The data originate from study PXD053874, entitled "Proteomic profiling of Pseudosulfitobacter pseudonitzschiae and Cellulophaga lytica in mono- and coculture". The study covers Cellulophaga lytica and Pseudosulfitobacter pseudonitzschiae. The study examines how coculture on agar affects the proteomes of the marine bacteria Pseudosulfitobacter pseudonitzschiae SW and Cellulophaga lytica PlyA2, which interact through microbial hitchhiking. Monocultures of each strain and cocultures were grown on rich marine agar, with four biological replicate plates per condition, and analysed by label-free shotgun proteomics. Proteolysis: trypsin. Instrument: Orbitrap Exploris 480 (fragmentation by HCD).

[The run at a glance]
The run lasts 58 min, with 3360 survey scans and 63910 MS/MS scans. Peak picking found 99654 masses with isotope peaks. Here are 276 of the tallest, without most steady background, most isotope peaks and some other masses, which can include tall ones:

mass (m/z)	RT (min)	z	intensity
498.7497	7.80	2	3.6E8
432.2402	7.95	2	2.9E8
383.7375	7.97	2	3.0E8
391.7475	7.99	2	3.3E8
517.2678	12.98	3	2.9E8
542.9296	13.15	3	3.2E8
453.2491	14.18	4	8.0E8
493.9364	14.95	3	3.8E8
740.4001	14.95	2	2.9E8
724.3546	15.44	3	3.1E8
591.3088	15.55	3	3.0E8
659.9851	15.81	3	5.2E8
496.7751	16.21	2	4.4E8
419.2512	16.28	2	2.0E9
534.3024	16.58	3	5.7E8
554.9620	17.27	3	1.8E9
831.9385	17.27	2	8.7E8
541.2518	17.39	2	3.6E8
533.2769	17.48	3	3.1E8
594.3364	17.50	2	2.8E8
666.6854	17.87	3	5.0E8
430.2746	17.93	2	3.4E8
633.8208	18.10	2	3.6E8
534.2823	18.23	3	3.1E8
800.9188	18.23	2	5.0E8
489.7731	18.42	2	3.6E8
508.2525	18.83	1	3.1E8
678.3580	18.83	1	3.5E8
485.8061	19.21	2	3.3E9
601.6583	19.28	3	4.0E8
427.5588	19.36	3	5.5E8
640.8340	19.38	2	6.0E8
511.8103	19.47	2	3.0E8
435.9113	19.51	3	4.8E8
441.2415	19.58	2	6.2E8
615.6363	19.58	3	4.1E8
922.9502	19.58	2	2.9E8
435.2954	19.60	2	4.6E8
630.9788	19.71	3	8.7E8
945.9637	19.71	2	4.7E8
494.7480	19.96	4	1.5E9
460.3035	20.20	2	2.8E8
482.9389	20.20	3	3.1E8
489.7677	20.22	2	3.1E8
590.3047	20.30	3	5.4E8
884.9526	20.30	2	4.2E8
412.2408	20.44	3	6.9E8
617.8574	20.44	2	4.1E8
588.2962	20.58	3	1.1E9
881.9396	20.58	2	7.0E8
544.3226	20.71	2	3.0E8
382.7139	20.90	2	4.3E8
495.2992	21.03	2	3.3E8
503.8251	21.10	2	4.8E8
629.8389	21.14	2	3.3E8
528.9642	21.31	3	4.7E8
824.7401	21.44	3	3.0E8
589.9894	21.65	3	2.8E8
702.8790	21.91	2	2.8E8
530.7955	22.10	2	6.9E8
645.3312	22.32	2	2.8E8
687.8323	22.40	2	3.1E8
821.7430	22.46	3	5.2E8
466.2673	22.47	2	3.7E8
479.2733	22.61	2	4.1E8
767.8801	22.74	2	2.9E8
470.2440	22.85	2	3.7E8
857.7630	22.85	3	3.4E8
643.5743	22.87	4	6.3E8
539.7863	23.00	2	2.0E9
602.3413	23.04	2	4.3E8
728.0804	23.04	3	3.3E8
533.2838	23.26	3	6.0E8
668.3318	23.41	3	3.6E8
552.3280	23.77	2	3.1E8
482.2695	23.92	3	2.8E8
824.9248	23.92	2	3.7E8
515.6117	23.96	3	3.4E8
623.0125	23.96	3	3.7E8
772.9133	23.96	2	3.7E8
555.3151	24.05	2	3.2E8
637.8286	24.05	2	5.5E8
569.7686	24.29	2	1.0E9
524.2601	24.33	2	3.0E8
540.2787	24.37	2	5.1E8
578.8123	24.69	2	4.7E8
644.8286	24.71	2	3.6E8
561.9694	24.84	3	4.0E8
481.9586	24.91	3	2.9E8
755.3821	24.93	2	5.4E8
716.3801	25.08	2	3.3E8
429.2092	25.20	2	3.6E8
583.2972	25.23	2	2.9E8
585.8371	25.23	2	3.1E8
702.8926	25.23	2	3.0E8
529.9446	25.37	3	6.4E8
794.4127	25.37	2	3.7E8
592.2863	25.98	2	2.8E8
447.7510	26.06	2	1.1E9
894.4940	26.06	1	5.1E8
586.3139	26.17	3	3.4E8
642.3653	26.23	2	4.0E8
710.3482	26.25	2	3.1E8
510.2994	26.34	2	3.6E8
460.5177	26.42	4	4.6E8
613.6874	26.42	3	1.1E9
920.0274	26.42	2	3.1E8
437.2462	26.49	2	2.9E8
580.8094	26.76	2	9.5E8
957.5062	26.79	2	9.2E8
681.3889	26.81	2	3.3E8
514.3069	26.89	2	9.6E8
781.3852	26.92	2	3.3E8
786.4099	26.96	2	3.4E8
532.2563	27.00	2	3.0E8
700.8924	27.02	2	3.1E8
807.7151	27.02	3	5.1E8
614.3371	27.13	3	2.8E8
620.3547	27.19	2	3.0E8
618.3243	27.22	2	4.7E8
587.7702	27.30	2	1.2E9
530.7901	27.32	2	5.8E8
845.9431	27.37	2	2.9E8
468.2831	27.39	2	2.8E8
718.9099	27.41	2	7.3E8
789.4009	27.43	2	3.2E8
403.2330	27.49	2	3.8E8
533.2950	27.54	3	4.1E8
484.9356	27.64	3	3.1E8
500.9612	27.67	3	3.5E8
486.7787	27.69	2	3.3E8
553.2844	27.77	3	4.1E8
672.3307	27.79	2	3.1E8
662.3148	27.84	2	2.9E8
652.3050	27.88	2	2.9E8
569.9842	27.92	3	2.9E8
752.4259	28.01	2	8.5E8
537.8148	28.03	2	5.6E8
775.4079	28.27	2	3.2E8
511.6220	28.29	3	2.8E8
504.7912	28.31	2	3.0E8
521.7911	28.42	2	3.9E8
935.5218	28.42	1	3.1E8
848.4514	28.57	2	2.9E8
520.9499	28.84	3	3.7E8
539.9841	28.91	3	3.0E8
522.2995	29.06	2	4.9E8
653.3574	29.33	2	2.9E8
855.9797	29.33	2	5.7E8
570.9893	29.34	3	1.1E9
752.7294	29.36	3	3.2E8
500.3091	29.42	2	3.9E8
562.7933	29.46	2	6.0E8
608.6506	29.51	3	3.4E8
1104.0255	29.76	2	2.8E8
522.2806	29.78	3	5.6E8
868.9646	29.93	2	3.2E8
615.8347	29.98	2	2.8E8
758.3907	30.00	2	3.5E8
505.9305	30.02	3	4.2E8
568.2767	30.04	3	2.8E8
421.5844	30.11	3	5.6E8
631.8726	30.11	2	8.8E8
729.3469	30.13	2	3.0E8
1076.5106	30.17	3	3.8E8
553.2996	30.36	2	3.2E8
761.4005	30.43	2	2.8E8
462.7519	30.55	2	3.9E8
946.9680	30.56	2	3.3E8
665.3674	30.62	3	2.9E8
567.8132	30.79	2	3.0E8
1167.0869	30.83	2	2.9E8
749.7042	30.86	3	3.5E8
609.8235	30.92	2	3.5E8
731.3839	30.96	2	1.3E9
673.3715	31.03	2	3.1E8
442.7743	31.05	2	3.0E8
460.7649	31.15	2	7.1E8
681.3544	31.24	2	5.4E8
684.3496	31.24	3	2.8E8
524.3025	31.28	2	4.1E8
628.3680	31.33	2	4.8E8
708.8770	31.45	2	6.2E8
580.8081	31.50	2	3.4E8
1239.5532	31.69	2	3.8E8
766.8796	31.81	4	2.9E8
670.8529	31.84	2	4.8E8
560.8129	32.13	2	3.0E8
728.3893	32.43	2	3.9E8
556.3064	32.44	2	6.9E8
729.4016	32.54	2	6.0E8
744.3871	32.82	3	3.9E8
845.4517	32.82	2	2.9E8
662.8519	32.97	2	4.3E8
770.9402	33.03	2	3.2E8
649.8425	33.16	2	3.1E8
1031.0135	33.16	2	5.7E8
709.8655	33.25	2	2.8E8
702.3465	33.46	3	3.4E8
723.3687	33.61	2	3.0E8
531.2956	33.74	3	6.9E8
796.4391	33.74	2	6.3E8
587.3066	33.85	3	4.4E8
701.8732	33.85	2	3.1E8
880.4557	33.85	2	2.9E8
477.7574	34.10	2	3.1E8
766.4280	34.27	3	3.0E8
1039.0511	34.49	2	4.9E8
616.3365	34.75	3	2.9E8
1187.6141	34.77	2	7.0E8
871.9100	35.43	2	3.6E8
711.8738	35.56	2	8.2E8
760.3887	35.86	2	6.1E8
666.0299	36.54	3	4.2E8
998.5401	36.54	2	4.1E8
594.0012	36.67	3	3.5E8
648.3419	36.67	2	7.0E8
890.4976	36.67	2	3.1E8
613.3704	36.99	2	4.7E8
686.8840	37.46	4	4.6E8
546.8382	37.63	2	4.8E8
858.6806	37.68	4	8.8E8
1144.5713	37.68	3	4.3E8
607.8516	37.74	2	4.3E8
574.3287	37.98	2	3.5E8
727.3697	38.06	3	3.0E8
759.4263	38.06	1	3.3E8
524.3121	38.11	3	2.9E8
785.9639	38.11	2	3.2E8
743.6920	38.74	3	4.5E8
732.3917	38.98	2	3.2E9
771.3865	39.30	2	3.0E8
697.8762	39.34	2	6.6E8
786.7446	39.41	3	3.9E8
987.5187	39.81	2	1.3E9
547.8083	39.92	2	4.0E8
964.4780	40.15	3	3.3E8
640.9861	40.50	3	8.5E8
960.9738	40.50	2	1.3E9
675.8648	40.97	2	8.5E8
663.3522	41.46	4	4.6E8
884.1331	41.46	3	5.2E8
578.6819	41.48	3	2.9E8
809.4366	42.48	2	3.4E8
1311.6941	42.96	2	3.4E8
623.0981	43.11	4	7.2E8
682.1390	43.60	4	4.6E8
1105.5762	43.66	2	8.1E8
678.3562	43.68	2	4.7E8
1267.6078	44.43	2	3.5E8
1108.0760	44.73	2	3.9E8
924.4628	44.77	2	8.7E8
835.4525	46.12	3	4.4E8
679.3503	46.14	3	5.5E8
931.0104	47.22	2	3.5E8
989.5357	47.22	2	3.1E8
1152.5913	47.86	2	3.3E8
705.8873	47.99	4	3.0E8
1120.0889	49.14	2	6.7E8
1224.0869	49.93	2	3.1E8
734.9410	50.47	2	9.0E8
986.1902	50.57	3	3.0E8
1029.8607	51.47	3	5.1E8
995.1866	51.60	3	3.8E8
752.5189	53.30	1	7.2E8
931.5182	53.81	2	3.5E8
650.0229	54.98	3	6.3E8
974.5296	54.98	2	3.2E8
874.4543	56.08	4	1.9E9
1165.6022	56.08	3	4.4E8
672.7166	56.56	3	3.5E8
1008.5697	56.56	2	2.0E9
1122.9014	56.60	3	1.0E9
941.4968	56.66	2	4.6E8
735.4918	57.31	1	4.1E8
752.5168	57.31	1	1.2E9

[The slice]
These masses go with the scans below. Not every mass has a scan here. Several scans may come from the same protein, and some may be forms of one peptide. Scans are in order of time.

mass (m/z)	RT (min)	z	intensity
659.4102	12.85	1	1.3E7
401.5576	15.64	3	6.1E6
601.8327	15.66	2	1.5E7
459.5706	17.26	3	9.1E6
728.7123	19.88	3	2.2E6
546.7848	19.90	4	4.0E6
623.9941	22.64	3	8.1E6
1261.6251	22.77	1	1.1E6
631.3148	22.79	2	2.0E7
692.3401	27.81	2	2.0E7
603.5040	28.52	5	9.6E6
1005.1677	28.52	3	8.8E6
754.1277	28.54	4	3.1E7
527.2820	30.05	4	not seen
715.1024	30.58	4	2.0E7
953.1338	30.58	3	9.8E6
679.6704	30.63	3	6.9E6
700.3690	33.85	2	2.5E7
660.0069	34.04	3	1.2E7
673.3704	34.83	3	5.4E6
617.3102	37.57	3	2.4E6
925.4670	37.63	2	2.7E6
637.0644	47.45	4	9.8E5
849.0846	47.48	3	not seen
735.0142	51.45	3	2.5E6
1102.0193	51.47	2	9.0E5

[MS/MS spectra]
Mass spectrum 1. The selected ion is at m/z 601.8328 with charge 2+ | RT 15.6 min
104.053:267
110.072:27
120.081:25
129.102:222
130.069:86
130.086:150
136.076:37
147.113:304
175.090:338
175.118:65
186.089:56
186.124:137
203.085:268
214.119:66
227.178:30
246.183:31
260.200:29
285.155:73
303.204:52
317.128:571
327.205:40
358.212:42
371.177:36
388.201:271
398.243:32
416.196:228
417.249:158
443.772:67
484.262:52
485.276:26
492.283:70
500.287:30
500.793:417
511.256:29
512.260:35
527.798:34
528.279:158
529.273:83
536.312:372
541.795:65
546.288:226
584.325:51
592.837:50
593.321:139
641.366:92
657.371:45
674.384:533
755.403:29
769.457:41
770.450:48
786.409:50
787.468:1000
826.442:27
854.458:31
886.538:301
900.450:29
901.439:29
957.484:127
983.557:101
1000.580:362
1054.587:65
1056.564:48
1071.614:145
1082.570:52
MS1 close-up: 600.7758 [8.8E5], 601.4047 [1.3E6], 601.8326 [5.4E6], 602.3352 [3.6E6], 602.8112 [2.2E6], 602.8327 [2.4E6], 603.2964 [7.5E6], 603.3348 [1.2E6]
Peak identities: y1 (147.113) | y2 (246.183) | y3 (303.204) | y4 (417.249) | y5 (546.288) | y6 (674.384) | y7 (787.468) | y8 (886.538) | y8^2 (443.772) | y9 (1000.580) | y9^2 (500.793) | y10 (1071.614) | y10^2 (536.312) | b2 (203.085) | b3 (317.128) | b4 (416.196) | b6 (657.371) | b7 (786.409) | b9 (957.484) | y1-18 (129.102) | y1-17 (130.086) | y5-18 (528.279) | y7-18 (769.457) | y9-17 (983.557) | y9-17^2 (492.283) | y10-17 (1054.587) | y10-17^2 (527.798) | b5-17 (512.260) | a2 (175.090) | a4 (388.201) | prec-17^2 (593.321) | AN internal (186.089) | NV-28 internal (186.124) | NV internal (214.119) | ANV internal (285.155) | NVL internal (327.205) | ANVL internal (398.243) | M immonium (104.053)
Best hit: MANVLKENGVK
Estimated probability: 99%

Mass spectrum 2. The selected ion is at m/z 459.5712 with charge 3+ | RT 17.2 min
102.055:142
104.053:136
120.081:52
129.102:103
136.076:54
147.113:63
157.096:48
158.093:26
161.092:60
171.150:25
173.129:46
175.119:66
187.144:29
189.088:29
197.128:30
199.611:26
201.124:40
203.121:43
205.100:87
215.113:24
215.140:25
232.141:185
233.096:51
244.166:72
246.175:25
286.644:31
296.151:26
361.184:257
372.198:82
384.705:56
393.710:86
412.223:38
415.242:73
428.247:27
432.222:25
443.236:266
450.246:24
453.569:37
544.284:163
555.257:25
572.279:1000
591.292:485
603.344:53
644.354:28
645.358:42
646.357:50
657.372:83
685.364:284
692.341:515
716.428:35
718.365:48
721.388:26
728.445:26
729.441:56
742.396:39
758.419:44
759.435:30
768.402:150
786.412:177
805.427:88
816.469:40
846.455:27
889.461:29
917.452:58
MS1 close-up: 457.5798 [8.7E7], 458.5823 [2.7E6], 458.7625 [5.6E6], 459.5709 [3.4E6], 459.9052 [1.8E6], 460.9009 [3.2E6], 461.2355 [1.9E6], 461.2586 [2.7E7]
Peak identities: y1 (175.119) | y2 (232.141) | y3 (361.184) | y5 (591.292) | y5^2 (296.151) | y6 (692.341) | y7 (805.427) | b3 (372.198) | b4 (443.236) | b5 (572.279) | b5^2 (286.644) | b6 (685.364) | b7 (786.412) | b7^2 (393.710) | b8 (917.452) | y1-17 (158.093) | y2-17 (215.113) | b5-17 (555.257) | b7-18 (768.402) | b7-18^2 (384.705) | a4 (415.242) | a5 (544.284) | a6 (657.372) | a7 (758.419) | a8 (889.461) | prec-18^3 (453.569) | IT-28 internal (187.144) | IT-18 internal (197.128) | TM-28 internal (205.100) | IT internal (215.140) | TM internal (233.096) | E immonium (102.055) | M immonium (104.053)
Best hit: RTNAEITMVEGR
Estimated probability: 99%

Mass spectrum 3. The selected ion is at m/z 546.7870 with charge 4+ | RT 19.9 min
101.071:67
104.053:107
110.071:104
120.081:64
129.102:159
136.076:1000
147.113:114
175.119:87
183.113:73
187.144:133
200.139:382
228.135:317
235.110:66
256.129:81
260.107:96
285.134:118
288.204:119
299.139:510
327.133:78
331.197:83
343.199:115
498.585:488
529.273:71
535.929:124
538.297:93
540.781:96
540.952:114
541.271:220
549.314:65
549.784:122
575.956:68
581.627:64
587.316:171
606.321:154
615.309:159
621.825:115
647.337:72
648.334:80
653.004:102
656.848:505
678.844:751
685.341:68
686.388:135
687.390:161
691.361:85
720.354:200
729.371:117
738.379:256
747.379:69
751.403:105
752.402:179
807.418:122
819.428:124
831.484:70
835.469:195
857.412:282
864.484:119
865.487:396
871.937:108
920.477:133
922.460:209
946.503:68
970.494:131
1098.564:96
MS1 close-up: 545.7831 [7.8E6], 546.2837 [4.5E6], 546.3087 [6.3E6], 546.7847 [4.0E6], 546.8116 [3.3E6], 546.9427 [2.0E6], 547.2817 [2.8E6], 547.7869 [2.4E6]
Peak identities: y1 (147.113) | y9^2 (549.314) | y13^2 (807.418) | y14^2 (871.937) | y14^3 (581.627) | y15^2 (922.460) | y15^3 (615.309) | y16^3 (653.004) | b2 (228.135) | b12^2 (747.379) | b12^3 (498.585) | y1-18 (129.102) | y16-17^2 (970.494) | b12-18^2 (738.379) | a2 (200.139) | H immonium (110.071)
Best hit: LNITENC[+71.0371]IDRHLTTRGEK
Estimated probability: 90%
Likely also present: YYTIQIHSSQSPSK, 3+, precursor 546.94. Ions: b2 (327.133) | y3 (331.197) | b4 (541.271) | y7 (720.354) | y8 (857.412)

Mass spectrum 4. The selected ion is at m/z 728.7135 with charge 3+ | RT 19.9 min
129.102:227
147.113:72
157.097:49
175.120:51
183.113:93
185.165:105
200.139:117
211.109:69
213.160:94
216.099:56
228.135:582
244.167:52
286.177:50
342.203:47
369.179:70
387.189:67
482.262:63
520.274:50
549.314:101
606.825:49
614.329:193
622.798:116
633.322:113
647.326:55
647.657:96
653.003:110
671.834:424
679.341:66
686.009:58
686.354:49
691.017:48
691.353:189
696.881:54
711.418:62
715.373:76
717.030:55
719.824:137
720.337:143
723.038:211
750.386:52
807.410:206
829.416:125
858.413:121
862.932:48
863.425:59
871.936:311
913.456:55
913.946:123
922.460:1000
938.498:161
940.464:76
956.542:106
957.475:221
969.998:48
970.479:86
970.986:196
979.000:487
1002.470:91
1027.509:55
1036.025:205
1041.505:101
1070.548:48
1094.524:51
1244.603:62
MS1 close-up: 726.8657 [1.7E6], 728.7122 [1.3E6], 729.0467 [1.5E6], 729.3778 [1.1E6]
Same neutral mass as scan 3, at another charge and at about the same time. Recurring here: scan 3's b2, y1, y9^2, y13^2, y14^2, y15^2 and y16^3.
Peak identities: y1 (147.113) | y9^2 (549.314) | y10^2 (606.825) | y12^2 (750.386) | y13^2 (807.410) | y14^2 (871.936) | y15^2 (922.460) | y16^2 (979.000) | y16^3 (653.003) | y17^2 (1036.025) | y17^3 (691.017) | b2 (228.135) | y1-18 (129.102) | y14-18^2 (862.932) | y14-17^2 (863.425) | y15-18^2 (913.456) | y15-17^2 (913.946) | y16-18^2 (969.998) | y16-17^2 (970.479) | y17-17^2 (1027.509) | b2-17 (211.109) | a2 (200.139) | prec-17^3 (723.038) | y16-17^2 isotope (970.986)
Best hit: LNITENC[+71.0371]IDRHLTTRGEK
Estimated probability: 90%

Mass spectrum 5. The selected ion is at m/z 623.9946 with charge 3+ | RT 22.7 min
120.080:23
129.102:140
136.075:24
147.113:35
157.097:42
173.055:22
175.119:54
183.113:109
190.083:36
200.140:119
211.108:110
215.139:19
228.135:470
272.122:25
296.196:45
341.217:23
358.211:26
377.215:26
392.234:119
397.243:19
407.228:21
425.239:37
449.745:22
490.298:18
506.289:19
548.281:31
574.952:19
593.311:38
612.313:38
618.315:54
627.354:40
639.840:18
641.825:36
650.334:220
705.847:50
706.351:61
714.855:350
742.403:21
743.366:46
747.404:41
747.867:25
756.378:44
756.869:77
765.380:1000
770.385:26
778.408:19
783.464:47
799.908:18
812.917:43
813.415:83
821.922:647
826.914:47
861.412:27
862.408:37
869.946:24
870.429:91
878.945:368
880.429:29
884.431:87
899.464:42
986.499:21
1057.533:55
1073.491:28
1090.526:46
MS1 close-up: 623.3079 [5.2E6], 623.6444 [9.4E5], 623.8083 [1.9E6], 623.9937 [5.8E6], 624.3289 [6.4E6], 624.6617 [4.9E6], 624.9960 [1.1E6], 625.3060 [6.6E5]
Compared with scan 4, the neutral mass is about 314.16 Da lighter. The peaks in common include that scan's b2. Moved by the same mass, divided by the ion's charge: scan 4's y9^2 to 392.234 (y6^2 here), y10^2 to 449.745 (y7^2 here), y12^2 to 593.311 (y9^2 here), y13^2 to 650.334 (y10^2 here), y14^2 to 714.855 (y11^2 here).
Peak identities: y1 (175.119) | y3 (377.215) | y4 (490.298) | y5 (627.354) | y6 (783.464) | y6^2 (392.234) | y7^2 (449.745) | y8^2 (506.289) | y9^2 (593.311) | y10^2 (650.334) | y11^2 (714.855) | y12^2 (765.380) | y13^2 (821.922) | y13^3 (548.281) | y14^2 (878.945) | b2 (228.135) | b3 (341.217) | y10-17^2 (641.825) | y11-18^2 (705.847) | y11-17^2 (706.351) | y12-18^2 (756.378) | y12-17^2 (756.869) | y13-18^2 (812.917) | y13-17^2 (813.415) | y14-18^2 (869.946) | y14-17^2 (870.429) | b2-17 (211.108) | b4-17 (425.239) | a2 (200.140) | prec-17^3 (618.315) | IT internal (215.139)
Best hit: LNITENC[+71.0371]IDRHLTTR
Estimated probability: 90%

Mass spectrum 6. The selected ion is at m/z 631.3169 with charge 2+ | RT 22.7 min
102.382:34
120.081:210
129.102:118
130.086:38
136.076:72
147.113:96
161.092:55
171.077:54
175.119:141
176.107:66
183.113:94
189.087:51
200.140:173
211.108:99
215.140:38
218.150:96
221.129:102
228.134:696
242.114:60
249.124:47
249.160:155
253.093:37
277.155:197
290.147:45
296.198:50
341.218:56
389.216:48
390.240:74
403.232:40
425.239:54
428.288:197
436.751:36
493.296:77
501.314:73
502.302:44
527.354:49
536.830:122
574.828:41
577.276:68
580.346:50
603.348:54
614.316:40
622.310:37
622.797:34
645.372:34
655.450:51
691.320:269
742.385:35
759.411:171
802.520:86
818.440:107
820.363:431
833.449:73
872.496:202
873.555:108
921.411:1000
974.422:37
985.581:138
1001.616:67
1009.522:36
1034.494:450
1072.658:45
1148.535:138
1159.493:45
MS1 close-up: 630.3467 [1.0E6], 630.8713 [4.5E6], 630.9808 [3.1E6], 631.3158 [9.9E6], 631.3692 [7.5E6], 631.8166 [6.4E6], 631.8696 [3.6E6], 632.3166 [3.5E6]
Relative to scan 5, the neutral mass is about 608.34 Da lighter. Recurring here: that scan's b2, b3 and y1.
Peak identities: y1 (175.119) | y2 (290.147) | y3 (403.232) | y4 (577.276) | y5 (691.320) | y6 (820.363) | y7 (921.411) | y8 (1034.494) | y9 (1148.535) | b2 (228.134) | b3 (341.218) | b2-17 (211.108) | b4-17 (425.239) | a2 (200.140) | prec-18^2 (622.310) | prec-17^2 (622.797) | IT internal (215.140)
Best hit: LNITENC[+71.0371]IDR
Estimated probability: 90%
Likely also present: TSAGAAFKVPIAK, 2+, precursor 630.87. Ions: y1 (147.113) | b2 (189.087) | y2 (218.150) | y4 (428.288) | y5 (527.354) | y6 (655.450) | y7 (802.520) | b9 (833.449) | y8 (873.555) | y10 (1001.616) | y11 (1072.658)

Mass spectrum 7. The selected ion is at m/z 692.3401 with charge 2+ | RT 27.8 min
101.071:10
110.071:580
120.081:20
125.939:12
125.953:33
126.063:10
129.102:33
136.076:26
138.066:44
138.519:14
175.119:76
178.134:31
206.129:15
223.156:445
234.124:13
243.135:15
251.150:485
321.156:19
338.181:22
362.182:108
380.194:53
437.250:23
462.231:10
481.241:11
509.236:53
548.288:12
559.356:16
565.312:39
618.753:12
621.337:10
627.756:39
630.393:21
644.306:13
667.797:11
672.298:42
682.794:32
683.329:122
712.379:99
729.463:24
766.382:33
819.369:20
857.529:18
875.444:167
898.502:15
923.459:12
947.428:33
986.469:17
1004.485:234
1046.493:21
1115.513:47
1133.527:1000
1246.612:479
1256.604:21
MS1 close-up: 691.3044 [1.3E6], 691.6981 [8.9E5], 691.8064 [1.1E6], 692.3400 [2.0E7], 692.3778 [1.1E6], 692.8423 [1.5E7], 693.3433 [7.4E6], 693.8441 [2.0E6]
Peak identities: y1 (175.119) | y2 (338.181) | y3 (437.250) | y4 (565.312) | y5 (712.379) | y6 (875.444) | y7 (1004.485) | y8 (1133.527) | y9 (1246.612) | b2 (251.150) | b3 (380.194) | b4 (509.236) | b5 (672.298) | b6 (819.369) | b7 (947.428) | b8 (1046.493) | y2-17 (321.156) | y4-17 (548.288) | y7-18 (986.469) | y8-18 (1115.513) | b3-18 (362.182) | a2 (223.156) | a4 (481.241) | a5 (644.306) | prec-18^2 (683.329) | LE internal (243.135) | Q immonium (101.071) | H immonium (110.071) | F immonium (120.081) | Y immonium (136.076)
Best hit: HLEEYFQVYR
Estimated probability: 99%

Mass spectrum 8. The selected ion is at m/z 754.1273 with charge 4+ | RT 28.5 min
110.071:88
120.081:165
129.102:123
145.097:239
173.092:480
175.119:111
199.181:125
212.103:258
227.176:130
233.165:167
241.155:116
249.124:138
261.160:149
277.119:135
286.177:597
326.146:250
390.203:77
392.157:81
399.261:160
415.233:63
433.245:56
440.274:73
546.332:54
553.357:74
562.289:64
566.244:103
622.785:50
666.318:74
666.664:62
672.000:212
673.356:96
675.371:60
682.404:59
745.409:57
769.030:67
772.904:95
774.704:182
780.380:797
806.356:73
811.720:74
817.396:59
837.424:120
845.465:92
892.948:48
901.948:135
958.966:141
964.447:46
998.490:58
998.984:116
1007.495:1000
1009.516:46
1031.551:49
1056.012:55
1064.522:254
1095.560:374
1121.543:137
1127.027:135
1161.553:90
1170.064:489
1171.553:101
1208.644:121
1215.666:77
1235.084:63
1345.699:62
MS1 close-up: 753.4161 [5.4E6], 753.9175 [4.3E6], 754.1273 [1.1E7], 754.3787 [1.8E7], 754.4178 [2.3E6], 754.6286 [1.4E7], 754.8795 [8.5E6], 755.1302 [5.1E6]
Peak identities: y1 (175.119) | y3 (440.274) | y4 (553.357) | y5 (682.404) | y6 (845.465) | y8 (1095.560) | y9 (1208.644) | y10 (1345.699) | y10^2 (673.356) | y12^2 (772.904) | y13^2 (837.424) | y14^2 (901.948) | y15^2 (958.966) | y16^2 (1007.495) | y16^3 (672.000) | y17^2 (1064.522) | y18^2 (1121.543) | y19^2 (1170.064) | y19^3 (780.380) | b2 (173.092) | b3 (286.177) | b4 (399.261) | b5 (546.332) | b6 (675.371) | y14-18^2 (892.948) | y16-18^2 (998.490) | y16-17^2 (998.984) | y17-17^2 (1056.012) | y19-17^2 (1161.553) | a2 (145.097) | IL-28 internal (199.181) | PN internal (212.103) | IL internal (227.176) | LF-28 internal (233.165) | FE-28 internal (249.124) | LF internal (261.160) | FE internal (277.119) | PNN internal (326.146) | LFE internal (390.203) | H immonium (110.071) | F immonium (120.081)
Best hit: TAILFEPNNPNEEAQHISYYELHKR
Estimated probability: 99%

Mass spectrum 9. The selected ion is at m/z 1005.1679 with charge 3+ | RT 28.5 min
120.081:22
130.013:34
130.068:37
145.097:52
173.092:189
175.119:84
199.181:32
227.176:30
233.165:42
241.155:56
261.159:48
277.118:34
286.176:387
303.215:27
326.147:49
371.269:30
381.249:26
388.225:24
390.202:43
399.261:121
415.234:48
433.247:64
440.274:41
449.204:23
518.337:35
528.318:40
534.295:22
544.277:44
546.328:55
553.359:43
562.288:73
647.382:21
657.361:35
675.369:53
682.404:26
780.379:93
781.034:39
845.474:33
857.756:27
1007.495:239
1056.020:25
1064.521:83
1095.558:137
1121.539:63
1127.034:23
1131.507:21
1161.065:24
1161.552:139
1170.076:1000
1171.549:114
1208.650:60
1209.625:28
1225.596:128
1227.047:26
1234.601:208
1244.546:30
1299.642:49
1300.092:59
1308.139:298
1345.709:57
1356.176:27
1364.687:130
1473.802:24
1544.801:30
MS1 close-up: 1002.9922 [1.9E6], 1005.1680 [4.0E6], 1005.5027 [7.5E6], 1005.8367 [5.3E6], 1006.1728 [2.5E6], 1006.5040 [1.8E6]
Same neutral mass as scan 8, in a different charge state and at about the same time. The peaks in common include scan 8's y6, y8, y9, y10, y16^2, y17^2, y18^2 and y19^2.
Peak identities: y1 (175.119) | y2 (303.215) | y3 (440.274) | y4 (553.359) | y5 (682.404) | y6 (845.474) | y8 (1095.558) | y9 (1208.650) | y10 (1345.709) | y12 (1544.801) | y16^2 (1007.495) | y17^2 (1064.521) | y18^2 (1121.539) | y19^2 (1170.076) | y20^2 (1234.601) | y21^2 (1308.139) | b2 (173.092) | b3 (286.176) | b4 (399.261) | b5 (546.328) | b6 (675.369) | y17-17^2 (1056.020) | y19-18^2 (1161.065) | y19-17^2 (1161.552) | y20-18^2 (1225.596) | b4-18 (381.249) | b5-18 (528.318) | b6-18 (657.361) | a2 (145.097) | a4 (371.269) | a5 (518.337) | a6 (647.382) | IL-28 internal (199.181) | IL internal (227.176) | LF-28 internal (233.165) | LF internal (261.159) | FE internal (277.118) | PNN internal (326.147) | LFE internal (390.202) | F immonium (120.081)
Best hit: TAILFEPNNPNEEAQHISYYELHKR
Estimated probability: 99%

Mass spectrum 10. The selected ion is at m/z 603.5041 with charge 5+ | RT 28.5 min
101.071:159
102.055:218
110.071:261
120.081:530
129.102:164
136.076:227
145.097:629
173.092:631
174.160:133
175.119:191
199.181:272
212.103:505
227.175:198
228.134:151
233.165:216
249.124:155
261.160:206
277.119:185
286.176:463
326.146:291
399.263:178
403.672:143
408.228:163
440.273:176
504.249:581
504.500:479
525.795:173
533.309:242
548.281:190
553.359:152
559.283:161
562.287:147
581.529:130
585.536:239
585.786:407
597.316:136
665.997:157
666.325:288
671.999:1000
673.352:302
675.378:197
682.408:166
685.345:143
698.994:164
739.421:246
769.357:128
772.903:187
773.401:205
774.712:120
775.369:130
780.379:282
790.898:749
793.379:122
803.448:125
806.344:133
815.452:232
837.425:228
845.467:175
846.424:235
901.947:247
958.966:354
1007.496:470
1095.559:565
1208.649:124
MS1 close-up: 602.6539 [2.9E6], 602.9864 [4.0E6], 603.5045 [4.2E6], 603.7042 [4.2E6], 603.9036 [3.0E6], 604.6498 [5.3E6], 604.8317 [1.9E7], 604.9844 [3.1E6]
The same neutral mass as scan 9, at another charge and at about the same time. The peaks in common include scan 9's y1, y3, y4, y5, y6, y8, y9 and y16^2.
Peak identities: y1 (175.119) | y3 (440.273) | y4 (553.359) | y5 (682.408) | y5^3 (228.134) | y6 (845.467) | y8 (1095.559) | y8^2 (548.281) | y9 (1208.649) | y10^2 (673.352) | y12^2 (772.903) | y13^2 (837.425) | y14^2 (901.947) | y15^2 (958.966) | y16^2 (1007.496) | y16^3 (671.999) | y19^3 (780.379) | b2 (173.092) | b3 (286.176) | b4 (399.263) | b6 (675.378) | a2 (145.097) | IL-28 internal (199.181) | PN internal (212.103) | IL internal (227.175) | LF-28 internal (233.165) | FE-28 internal (249.124) | LF internal (261.160) | FE internal (277.119) | PNN internal (326.146) | Q immonium (101.071) | E immonium (102.055) | H immonium (110.071) | F immonium (120.081) | Y immonium (136.076) | y12^2 isotope (773.401)
Best hit: TAILFEPNNPNEEAQHISYYELHKR
Estimated probability: 99%

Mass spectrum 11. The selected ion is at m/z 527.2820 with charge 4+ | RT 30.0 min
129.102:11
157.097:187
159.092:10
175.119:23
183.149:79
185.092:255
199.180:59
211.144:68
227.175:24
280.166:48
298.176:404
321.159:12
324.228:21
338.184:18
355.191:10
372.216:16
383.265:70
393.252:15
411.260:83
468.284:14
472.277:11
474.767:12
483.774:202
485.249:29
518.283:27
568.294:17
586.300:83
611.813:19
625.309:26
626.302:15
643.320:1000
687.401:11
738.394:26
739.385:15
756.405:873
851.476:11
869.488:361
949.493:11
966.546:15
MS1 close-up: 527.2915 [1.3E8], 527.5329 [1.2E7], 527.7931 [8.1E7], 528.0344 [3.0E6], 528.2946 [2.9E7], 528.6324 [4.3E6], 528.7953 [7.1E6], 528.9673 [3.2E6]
Peak identities: no assignments
Best hit: no peptide assigned
Several fragments fit a peptide of similar m/z: SPIIGTFYR, 2+, precursor 527.29. Ions: y1 (175.119) | b2 (185.092) | b3 (298.176) | y2 (338.184) | b4 (411.260) | b5 (468.284) | y3 (485.249) | y4 (586.300) | y5 (643.320) | y6 (756.405) | y7 (869.488) | y8 (966.546)

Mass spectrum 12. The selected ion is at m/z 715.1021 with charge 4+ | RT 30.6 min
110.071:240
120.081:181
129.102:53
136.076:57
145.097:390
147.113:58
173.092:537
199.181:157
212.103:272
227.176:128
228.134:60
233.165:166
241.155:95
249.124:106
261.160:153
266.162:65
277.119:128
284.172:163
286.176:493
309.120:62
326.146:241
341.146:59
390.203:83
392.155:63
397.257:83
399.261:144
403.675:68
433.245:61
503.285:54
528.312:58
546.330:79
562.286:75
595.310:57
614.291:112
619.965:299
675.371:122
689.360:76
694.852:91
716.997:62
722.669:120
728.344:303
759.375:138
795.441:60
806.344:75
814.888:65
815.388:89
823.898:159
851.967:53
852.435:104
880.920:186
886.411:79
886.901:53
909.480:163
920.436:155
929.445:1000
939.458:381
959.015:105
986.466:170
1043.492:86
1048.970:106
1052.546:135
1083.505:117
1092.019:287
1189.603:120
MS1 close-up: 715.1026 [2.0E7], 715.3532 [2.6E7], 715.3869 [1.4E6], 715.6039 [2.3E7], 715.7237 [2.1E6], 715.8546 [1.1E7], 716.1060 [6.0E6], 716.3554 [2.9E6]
Against scan 8, this peptide measures about 156.10 Da lighter. The peaks in common include scan 8's b2, b3, b4, b5 and b6. Moved by the same mass: scan 8's y3 to 284.172 (y2 here), y4 to 397.257 (y3 here), y6 to 689.360 (y5 here), y8 to 939.458 (y7 here), y9 to 1052.546 (y8 here).
Peak identities: y1 (147.113) | y2 (284.172) | y3 (397.257) | y5 (689.360) | y6 (852.435) | y7 (939.458) | y8 (1052.546) | y9 (1189.603) | y9^2 (595.310) | y11^2 (694.852) | y12^2 (759.375) | y13^2 (823.898) | y14^2 (880.920) | y15^2 (929.445) | y15^3 (619.965) | y16^2 (986.466) | y17^2 (1043.492) | y18^2 (1092.019) | y18^3 (728.344) | b2 (173.092) | b3 (286.176) | b4 (399.261) | b5 (546.330) | b6 (675.371) | y1-18 (129.102) | y2-18 (266.162) | y13-18^2 (814.888) | y13-17^2 (815.388) | y15-18^2 (920.436) | y18-17^2 (1083.505) | a2 (145.097) | IL-28 internal (199.181) | PN internal (212.103) | IL internal (227.176) | LF-28 internal (233.165) | FE-28 internal (249.124) | LF internal (261.160) | FE internal (277.119) | PNN internal (326.146) | EPN internal (341.146) | LFE internal (390.203) | ILFE internal (503.285) | H immonium (110.071) | F immonium (120.081) | Y immonium (136.076)
Best hit: TAILFEPNNPNEEAQHISYYELHK
Estimated probability: 99%

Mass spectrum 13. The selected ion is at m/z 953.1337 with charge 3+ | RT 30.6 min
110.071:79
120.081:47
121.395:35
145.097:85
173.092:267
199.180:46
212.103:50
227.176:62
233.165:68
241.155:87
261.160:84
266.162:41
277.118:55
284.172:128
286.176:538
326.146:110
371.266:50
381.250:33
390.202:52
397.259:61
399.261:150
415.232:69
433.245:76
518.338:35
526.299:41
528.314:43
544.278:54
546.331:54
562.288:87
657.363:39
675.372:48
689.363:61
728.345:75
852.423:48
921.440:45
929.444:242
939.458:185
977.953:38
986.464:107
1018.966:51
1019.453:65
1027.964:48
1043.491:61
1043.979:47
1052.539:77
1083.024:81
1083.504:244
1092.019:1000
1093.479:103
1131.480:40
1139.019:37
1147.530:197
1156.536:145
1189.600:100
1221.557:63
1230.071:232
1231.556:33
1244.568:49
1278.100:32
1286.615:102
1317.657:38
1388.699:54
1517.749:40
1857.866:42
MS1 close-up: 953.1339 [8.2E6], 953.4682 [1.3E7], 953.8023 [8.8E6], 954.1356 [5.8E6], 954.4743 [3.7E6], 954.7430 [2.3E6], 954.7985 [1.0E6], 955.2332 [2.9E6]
Same neutral mass as scan 12, in a different charge state and at about the same time. The peaks in common include scan 12's y6, y7, y8, y9, y15^2, y16^2, y17^2 and y18^2.
Peak identities: y2 (284.172) | y3 (397.259) | y4 (526.299) | y5 (689.363) | y6 (852.423) | y7 (939.458) | y8 (1052.539) | y9 (1189.600) | y10 (1317.657) | y11 (1388.699) | y12 (1517.749) | y15 (1857.866) | y15^2 (929.444) | y16^2 (986.464) | y17^2 (1043.491) | y18^2 (1092.019) | y19^2 (1156.536) | y20^2 (1230.071) | y21^2 (1286.615) | b2 (173.092) | b3 (286.176) | b4 (399.261) | b5 (546.331) | b6 (675.372) | y2-18 (266.162) | y7-18 (921.440) | y16-17^2 (977.953) | y18-17^2 (1083.504) | y19-18^2 (1147.530) | y20-17^2 (1221.557) | y21-17^2 (1278.100) | b4-18 (381.250) | b5-18 (528.314) | b6-18 (657.363) | a2 (145.097) | a4 (371.266) | a5 (518.338) | IL-28 internal (199.180) | PN internal (212.103) | IL internal (227.176) | LF-28 internal (233.165) | LF internal (261.160) | FE internal (277.118) | PNN internal (326.146) | LFE internal (390.202) | H immonium (110.071) | F immonium (120.081)
Best hit: TAILFEPNNPNEEAQHISYYELHK
Estimated probability: 99%

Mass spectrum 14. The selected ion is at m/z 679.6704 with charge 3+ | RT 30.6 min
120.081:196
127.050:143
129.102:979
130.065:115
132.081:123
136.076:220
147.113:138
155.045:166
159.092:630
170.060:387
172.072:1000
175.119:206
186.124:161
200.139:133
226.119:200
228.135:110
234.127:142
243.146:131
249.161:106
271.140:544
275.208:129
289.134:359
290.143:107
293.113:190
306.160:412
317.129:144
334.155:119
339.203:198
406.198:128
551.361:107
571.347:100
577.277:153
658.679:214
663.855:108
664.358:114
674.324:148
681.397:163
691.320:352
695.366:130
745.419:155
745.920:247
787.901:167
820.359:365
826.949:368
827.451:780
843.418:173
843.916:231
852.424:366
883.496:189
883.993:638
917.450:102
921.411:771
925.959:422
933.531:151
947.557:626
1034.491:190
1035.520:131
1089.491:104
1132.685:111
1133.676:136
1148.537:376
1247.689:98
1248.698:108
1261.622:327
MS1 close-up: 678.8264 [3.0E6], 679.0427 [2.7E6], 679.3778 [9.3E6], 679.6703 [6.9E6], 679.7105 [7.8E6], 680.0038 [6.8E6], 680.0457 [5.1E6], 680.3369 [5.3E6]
Relative to scan 6, the neutral mass is about 775.37 Da heavier. Shared peaks include that scan's y1, y2, y4, y5, y6, y7, y8 and y9.
Peak identities: y1 (175.119) | y2 (290.143) | y4 (577.277) | y5 (691.320) | y6 (820.359) | y7 (921.411) | y8 (1034.491) | y9 (1148.537) | y10 (1261.622) | y11^2 (695.366) | y13^2 (787.901) | y14^2 (852.424) | y15^2 (925.959) | b2 (334.155) | y14-18^2 (843.418) | y14-17^2 (843.916) | y15-17^2 (917.450) | a2 (306.160) | F immonium (120.081) | W immonium (159.092)
Best hit: WFENAKLNITENC[+71.0371]IDR
Estimated probability: 90%

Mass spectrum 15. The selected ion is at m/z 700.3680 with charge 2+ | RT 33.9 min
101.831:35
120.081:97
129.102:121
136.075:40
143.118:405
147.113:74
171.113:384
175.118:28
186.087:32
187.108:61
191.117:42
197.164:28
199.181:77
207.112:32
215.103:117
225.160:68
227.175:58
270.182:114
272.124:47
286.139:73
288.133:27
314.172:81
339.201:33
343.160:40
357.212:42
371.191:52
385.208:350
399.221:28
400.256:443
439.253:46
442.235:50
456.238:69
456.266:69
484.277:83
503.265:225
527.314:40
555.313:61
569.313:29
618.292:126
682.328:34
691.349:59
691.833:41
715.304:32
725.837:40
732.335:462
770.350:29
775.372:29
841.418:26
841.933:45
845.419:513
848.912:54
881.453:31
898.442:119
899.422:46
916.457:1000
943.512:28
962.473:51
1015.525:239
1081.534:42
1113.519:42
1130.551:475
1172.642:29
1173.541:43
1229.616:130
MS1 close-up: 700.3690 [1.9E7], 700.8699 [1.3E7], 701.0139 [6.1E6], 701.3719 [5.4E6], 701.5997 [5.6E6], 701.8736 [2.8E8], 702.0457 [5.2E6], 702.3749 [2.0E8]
Peak identities: y1 (147.113) | y4 (400.256) | y5 (503.265) | y6 (618.292) | y7 (732.335) | y8 (845.419) | y9 (916.457) | y10 (1015.525) | y11 (1130.551) | y12 (1229.616) | b2 (171.113) | b3 (270.182) | b4 (385.208) | b5 (484.277) | b6 (555.313) | y1-18 (129.102) | y7-17 (715.304) | y9-18 (898.442) | y9-17 (899.422) | y11-17 (1113.519) | a2 (143.118) | a4 (357.212) | VD-28 internal (187.108) | VD internal (215.103) | DVA internal (286.139) | VDV internal (314.172) | LND internal (343.160) | DVAL internal (399.221)
Best hit: GIVDVALNDCPGVK
Estimated probability: 90%

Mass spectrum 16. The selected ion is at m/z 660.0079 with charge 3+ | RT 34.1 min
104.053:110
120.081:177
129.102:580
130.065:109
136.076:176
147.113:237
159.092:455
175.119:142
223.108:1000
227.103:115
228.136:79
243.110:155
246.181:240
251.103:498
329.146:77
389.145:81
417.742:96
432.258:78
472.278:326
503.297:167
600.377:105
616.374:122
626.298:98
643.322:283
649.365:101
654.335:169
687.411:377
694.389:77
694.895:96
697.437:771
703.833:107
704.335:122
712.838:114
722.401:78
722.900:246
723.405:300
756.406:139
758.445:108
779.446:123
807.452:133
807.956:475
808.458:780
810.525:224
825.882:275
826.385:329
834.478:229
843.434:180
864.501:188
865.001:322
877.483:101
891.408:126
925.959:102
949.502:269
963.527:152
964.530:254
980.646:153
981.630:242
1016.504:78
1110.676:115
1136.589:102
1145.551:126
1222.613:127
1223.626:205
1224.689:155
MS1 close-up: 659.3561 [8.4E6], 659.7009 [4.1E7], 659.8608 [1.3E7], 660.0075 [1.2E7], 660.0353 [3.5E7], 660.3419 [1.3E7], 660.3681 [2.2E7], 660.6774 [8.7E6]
Peak identities: y1 (147.113) | y2 (246.181) | y4 (472.278) | y5 (600.377) | y6 (687.411) | y7 (834.478) | y7^2 (417.742) | y8 (949.502) | y10 (1222.613) | b5 (643.322) | b6 (756.406) | b7 (843.434) | y1-18 (129.102) | b5-17 (626.298) | prec-17^3 (654.335) | DNV internal (329.146) | SWD internal (389.145) | F immonium (120.081) | W immonium (159.092)
Best hit: KWDNVLSWDFSKPEVK
Estimated probability: 99%

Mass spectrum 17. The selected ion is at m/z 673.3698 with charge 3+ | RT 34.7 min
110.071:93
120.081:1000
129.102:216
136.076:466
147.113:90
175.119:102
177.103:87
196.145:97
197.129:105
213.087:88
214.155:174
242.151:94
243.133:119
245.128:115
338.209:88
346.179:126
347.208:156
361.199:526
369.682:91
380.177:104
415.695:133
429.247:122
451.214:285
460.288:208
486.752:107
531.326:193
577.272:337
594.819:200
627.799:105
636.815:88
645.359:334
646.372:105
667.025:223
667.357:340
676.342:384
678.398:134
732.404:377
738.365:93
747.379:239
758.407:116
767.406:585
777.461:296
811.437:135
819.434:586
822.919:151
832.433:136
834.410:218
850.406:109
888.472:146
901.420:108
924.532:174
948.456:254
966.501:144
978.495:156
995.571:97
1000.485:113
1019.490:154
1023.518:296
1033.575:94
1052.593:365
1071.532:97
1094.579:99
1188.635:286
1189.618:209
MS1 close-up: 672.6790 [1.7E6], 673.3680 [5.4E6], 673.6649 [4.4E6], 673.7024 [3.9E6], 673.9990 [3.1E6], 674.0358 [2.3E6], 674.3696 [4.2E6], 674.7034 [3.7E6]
Peak identities: y1 (175.119) | y3 (347.208) | y4 (460.288) | y5 (531.326) | y7 (732.404) | y8 (819.434) | y9 (966.501) | y10 (1023.518) | y16^2 (832.433) | b3 (242.151) | b7 (678.398) | b8 (777.461) | b9 (924.532) | b10 (995.571) | b11 (1052.593) | a3 (214.155) | prec-18^3 (667.357) | H immonium (110.071) | F immonium (120.081)
Best hit: IGAIHSVVFAGFSSNALATR
Estimated probability: 99%
Likely also present: YPDVFHAAVANSAVTDWR, 3+, precursor 673.66. Ions: y2 (361.199) | y4 (577.272) | y5 (676.342) | y6 (747.379) | y7 (834.410) | b8 (901.420) | y8 (948.456) | b9 (1000.485) | y9 (1019.490) | b10 (1071.532)

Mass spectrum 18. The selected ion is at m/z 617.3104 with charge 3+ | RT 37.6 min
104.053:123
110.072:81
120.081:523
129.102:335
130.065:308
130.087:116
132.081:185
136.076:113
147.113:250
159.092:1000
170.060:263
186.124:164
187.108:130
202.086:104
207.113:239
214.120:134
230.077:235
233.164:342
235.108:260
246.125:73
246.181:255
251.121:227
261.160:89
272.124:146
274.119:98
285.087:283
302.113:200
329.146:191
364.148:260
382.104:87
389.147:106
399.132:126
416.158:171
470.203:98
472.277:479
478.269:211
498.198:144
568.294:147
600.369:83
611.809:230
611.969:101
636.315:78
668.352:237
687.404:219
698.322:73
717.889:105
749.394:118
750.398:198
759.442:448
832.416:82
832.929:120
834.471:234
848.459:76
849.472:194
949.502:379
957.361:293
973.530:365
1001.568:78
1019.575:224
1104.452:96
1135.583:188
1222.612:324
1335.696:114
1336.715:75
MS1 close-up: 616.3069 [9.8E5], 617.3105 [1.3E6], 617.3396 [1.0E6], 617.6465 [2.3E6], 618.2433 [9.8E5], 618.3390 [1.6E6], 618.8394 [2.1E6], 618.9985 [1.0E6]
Against scan 16, this peptide measures about 128.09 Da lighter. Recurring here: that scan's y1, y2, y4, y5, y6, y7, y8 and y10.
Peak identities: y1 (147.113) | y2 (246.181) | y4 (472.277) | y5 (600.369) | y6 (687.404) | y7 (834.471) | y8 (949.502) | y9 (1135.583) | y9^2 (568.294) | y10 (1222.612) | y10^2 (611.809) | y11 (1335.696) | y11^2 (668.352) | y12^2 (717.889) | y14^2 (832.416) | b2 (302.113) | b3 (416.158) | y1-18 (129.102) | y1-17 (130.087) | b3-17 (399.132) | b4-17 (498.198) | b6-17 (698.322) | a2 (274.119) | NV-28 internal (186.124) | FS-28 internal (207.113) | NV internal (214.120) | DN internal (230.077) | FS internal (235.108) | DNV internal (329.146) | SWD internal (389.147) | F immonium (120.081) | W immonium (159.092)
Best hit: WDNVLSWDFSKPEVK
Estimated probability: 99%
Likely also present: DVGLVLNFEAR, 2+, precursor 616.84. Ions: b3 (272.124) | y5 (636.315) | y6 (749.394) | y7 (848.459)

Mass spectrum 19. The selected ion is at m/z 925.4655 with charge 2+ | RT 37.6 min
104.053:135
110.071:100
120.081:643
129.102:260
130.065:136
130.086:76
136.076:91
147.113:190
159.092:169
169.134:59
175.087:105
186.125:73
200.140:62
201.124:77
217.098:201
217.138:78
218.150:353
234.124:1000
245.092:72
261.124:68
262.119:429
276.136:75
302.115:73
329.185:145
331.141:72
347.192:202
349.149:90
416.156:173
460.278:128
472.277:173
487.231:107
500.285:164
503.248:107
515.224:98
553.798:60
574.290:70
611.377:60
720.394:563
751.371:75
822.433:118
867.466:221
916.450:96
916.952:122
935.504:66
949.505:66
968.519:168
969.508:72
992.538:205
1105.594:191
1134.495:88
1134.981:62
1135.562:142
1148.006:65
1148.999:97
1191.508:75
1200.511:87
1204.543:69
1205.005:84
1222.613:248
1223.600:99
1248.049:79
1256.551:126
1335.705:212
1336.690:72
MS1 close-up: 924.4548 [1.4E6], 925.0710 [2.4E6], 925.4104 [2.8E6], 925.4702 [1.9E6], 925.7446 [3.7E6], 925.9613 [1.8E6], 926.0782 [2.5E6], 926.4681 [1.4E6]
The same neutral mass as scan 18, at another charge and at about the same time. The peaks in common include scan 18's b2, b3, y1, y4, y8, y9, y10 and y11.
Peak identities: y1 (147.113) | y4 (472.277) | y8 (949.505) | y9 (1135.562) | y10 (1222.613) | y11 (1335.705) | b2 (302.115) | b3 (416.156) | b4 (515.224) | y1-18 (129.102) | y1-17 (130.086) | a4 (487.231) | prec-18^2 (916.450) | prec-17^2 (916.952) | F immonium (120.081) | W immonium (159.092)
Best hit: WDNVLSWDFSKPEVK
Estimated probability: 99%

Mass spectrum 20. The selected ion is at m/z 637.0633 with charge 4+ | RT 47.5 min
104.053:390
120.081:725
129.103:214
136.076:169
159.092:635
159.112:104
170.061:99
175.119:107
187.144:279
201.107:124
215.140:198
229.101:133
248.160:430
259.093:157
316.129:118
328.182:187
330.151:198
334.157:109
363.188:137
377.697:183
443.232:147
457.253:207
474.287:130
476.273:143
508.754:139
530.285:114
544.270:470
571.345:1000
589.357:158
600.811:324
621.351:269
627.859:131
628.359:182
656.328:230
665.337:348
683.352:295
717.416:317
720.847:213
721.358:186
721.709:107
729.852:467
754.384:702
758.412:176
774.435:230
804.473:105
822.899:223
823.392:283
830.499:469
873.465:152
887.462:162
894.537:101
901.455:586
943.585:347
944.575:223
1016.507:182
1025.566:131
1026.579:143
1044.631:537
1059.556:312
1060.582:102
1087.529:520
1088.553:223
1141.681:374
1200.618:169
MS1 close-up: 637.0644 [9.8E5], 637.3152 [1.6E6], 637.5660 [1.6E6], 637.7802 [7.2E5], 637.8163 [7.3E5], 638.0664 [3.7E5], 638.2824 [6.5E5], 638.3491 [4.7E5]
Peak identities: y1 (175.119) | y3 (474.287) | y4 (621.351) | y5 (758.412) | y6 (887.462) | y7 (1016.507) | y7^2 (508.754) | y8^3 (363.188) | y9 (1200.618) | y9^2 (600.811) | y10^2 (665.337) | y12^2 (822.899) | b4 (457.253) | b6 (683.352) | b7 (754.384) | b7^2 (377.697) | b8 (901.455) | b9 (1087.529) | b9^2 (544.270) | b12^2 (729.852) | y10-18^2 (656.328) | b12-18^2 (720.847) | a2 (159.112) | a8 (873.465) | EE internal (259.093) | WE internal (316.129) | FW internal (334.157) | F immonium (120.081) | W immonium (159.092)
Best hit: SVRNPEAFWEEIAEEHFLWR
Estimated probability: 99%
Likely also present: MPTLLQILDTK, 2+, precursor 636.87. Ions: b2 (229.101) | y2 (248.160) | b3 (330.151) | b4 (443.232) | y4 (476.273) | y5 (589.357) | y6 (717.416) | y7 (830.499) | y8 (943.585) | b9 (1025.566) | y9 (1044.631) | y10 (1141.681)

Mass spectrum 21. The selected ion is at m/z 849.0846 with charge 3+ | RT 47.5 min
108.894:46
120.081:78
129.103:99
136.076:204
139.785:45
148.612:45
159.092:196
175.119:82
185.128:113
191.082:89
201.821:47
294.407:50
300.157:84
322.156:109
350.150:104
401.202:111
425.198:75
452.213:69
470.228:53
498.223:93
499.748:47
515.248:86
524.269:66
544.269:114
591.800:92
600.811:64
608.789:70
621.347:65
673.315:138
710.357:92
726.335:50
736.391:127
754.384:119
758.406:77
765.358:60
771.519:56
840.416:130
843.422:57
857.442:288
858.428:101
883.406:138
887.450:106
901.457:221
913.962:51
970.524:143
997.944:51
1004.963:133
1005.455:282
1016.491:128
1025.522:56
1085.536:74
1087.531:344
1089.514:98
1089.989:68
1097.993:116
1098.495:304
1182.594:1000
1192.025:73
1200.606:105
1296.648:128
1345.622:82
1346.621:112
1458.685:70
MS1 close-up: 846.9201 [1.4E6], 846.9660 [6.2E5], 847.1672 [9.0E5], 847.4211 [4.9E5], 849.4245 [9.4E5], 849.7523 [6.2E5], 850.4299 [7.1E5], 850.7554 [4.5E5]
Same neutral mass as scan 20, in a different charge state and at about the same time. Shared peaks include that scan's b9^2, y1, y4, y5, y6, y7, y9 and y9^2.
Peak identities: y1 (175.119) | y4 (621.347) | y5 (758.406) | y6 (887.450) | y7 (1016.491) | y9 (1200.606) | y9^2 (600.811) | b7 (754.384) | b8 (901.457) | b9 (1087.531) | b9^2 (544.269) | b10^2 (608.789) | b11 (1345.622) | b11^2 (673.315) | b12 (1458.685) | b13^2 (765.358) | y7-18^2 (499.748) | y9-18 (1182.594) | y9-18^2 (591.800) | IA internal (185.128) | F immonium (120.081) | W immonium (159.092) | b11 isotope (1346.621)
Best hit: SVRNPEAFWEEIAEEHFLWR
Estimated probability: 99%

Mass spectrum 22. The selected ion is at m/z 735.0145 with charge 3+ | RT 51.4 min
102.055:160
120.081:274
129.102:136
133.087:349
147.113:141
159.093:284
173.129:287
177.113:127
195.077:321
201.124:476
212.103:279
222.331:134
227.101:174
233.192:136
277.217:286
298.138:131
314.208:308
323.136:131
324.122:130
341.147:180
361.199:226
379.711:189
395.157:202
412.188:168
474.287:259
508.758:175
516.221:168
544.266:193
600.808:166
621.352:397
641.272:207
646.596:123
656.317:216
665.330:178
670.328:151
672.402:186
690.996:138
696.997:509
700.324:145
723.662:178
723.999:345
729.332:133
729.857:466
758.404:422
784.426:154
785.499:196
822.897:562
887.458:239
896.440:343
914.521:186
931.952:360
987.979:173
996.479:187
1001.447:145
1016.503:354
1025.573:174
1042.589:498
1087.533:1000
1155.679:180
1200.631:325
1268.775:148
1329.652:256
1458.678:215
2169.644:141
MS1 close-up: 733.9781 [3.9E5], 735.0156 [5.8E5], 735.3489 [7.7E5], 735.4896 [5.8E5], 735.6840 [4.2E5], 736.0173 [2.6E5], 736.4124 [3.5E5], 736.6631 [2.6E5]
Against scan 20, the neutral mass is about 342.20 Da lighter. Recurring here: scan 20's y5, y6, y7, y7^2, y9, y9^2, y10^2 and y12^2. Moved by the same mass: that scan's b6 to 341.147 (b3 here), b7 to 412.188 (b4 here).
Peak identities: y2 (361.199) | y3 (474.287) | y4 (621.352) | y5 (758.404) | y5^2 (379.711) | y6 (887.458) | y7 (1016.503) | y7^2 (508.758) | y8 (1087.533) | y8^2 (544.266) | y9 (1200.631) | y9^2 (600.808) | y10 (1329.652) | y10^2 (665.330) | y11 (1458.678) | y11^2 (729.857) | y12^2 (822.897) | y13^2 (896.440) | y14^2 (931.952) | y15^2 (996.479) | y16^3 (696.997) | b2 (212.103) | b3 (341.147) | b4 (412.188) | y10-18^2 (656.317) | b2-17 (195.077) | b3-18 (323.136) | b3-17 (324.122) | b4-17 (395.157) | prec-17^3 (729.332) | E immonium (102.055) | F immonium (120.081) | W immonium (159.093)
Best hit: NPEAFWEEIAEEHFLWR
Estimated probability: 99%

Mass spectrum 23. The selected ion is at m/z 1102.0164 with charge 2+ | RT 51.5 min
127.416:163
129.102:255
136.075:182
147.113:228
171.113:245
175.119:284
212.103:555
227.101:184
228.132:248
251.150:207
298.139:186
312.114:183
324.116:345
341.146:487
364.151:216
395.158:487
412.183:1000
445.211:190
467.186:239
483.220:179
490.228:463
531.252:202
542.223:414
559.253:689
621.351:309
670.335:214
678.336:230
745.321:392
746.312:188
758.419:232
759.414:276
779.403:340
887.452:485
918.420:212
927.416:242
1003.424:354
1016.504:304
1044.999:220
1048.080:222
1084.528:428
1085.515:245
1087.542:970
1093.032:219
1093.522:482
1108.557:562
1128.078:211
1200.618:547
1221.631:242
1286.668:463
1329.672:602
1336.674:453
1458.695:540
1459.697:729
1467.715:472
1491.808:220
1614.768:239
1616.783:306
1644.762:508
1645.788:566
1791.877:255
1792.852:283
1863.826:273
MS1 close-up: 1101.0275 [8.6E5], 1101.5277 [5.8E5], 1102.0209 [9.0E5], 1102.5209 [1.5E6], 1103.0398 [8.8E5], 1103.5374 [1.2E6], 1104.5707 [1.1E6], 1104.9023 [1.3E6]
The same neutral mass as scan 22, in a different charge state and at about the same time. Shared peaks include that scan's y4, y5, y6, y7, y8, y9, y10 and y11.
Peak identities: y1 (175.119) | y4 (621.351) | y5 (758.419) | y6 (887.452) | y7 (1016.504) | y8 (1087.542) | y9 (1200.618) | y10 (1329.672) | y11 (1458.695) | y12 (1644.762) | y13 (1791.877) | y16^2 (1044.999) | b2 (212.103) | b3 (341.146) | b4 (412.183) | b5 (559.253) | b6 (745.321) | b8 (1003.424) | b3-17 (324.116) | b4-17 (395.158) | b5-17 (542.223) | prec-18^2 (1093.032) | prec-17^2 (1093.522) | PE internal (227.101) | PEA internal (298.139) | PEAF internal (445.211) | AEEH internal (467.186) | y11 isotope (1459.697)
Best hit: NPEAFWEEIAEEHFLWR
Estimated probability: 99%

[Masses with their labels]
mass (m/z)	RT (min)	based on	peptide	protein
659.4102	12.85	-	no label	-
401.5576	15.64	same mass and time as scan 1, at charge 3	MANVLKENGVK	Acetate--CoA ligase (F0RCN4)
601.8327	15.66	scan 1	MANVLKENGVK	Acetate--CoA ligase (F0RCN4)
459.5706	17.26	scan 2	RTNAEITMVEGR	Acetate--CoA ligase (F0RCN4)
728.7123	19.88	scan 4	LNITENC[+71.0371]IDRHLTTRGEK	Acetate--CoA ligase (F0RCN4)
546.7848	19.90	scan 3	LNITENC[+71.0371]IDRHLTTRGEK	Acetate--CoA ligase (F0RCN4)
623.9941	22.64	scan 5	LNITENC[+71.0371]IDRHLTTR	Acetate--CoA ligase (F0RCN4)
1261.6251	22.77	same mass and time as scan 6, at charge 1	LNITENC[+71.0371]IDR	Acetate--CoA ligase (F0RCN4)
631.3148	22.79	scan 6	LNITENC[+71.0371]IDR	Acetate--CoA ligase (F0RCN4)
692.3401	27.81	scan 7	HLEEYFQVYR	Acetate--CoA ligase (F0RCN4)
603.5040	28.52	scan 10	TAILFEPNNPNEEAQHISYYELHKR	Acetate--CoA ligase (F0RCN4)
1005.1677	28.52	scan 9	TAILFEPNNPNEEAQHISYYELHKR	Acetate--CoA ligase (F0RCN4)
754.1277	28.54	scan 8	TAILFEPNNPNEEAQHISYYELHKR	Acetate--CoA ligase (F0RCN4)
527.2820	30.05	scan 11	no label	-
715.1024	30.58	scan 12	TAILFEPNNPNEEAQHISYYELHK	Acetate--CoA ligase (F0RCN4)
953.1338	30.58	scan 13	TAILFEPNNPNEEAQHISYYELHK	Acetate--CoA ligase (F0RCN4)
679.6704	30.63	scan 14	WFENAKLNITENC[+71.0371]IDR	Acetate--CoA ligase (F0RCN4)
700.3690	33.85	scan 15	GIVDVALNDCPGVK	Acetate--CoA ligase (F0RCN4)
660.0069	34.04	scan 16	KWDNVLSWDFSKPEVK	Acetate--CoA ligase (F0RCN4)
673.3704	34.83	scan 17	IGAIHSVVFAGFSSNALATR	Acetate--CoA ligase (F0RCN4)
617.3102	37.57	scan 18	WDNVLSWDFSKPEVK	Acetate--CoA ligase (F0RCN4)
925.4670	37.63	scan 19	WDNVLSWDFSKPEVK	Acetate--CoA ligase (F0RCN4)
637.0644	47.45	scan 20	SVRNPEAFWEEIAEEHFLWR	Acetate--CoA ligase (F0RCN4)
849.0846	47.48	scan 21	SVRNPEAFWEEIAEEHFLWR	Acetate--CoA ligase (F0RCN4)
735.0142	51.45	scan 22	NPEAFWEEIAEEHFLWR	Acetate--CoA ligase (F0RCN4)
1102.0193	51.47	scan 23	NPEAFWEEIAEEHFLWR	Acetate--CoA ligase (F0RCN4)

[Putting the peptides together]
- Scans 1, 2, 3, 4, 5, 6, 7, 8, 9, 10, 12, 13, 14, 15, 16, 17, 18, 19, 20, 21, 22 and 23: 15 peptides of Acetate--CoA ligase (Celly_1908, F0RCN4). These scans cover residues 8-17, 19-38, 40-104, 108-118, 143-162, 188-201 and 208-219 of its 635 residues.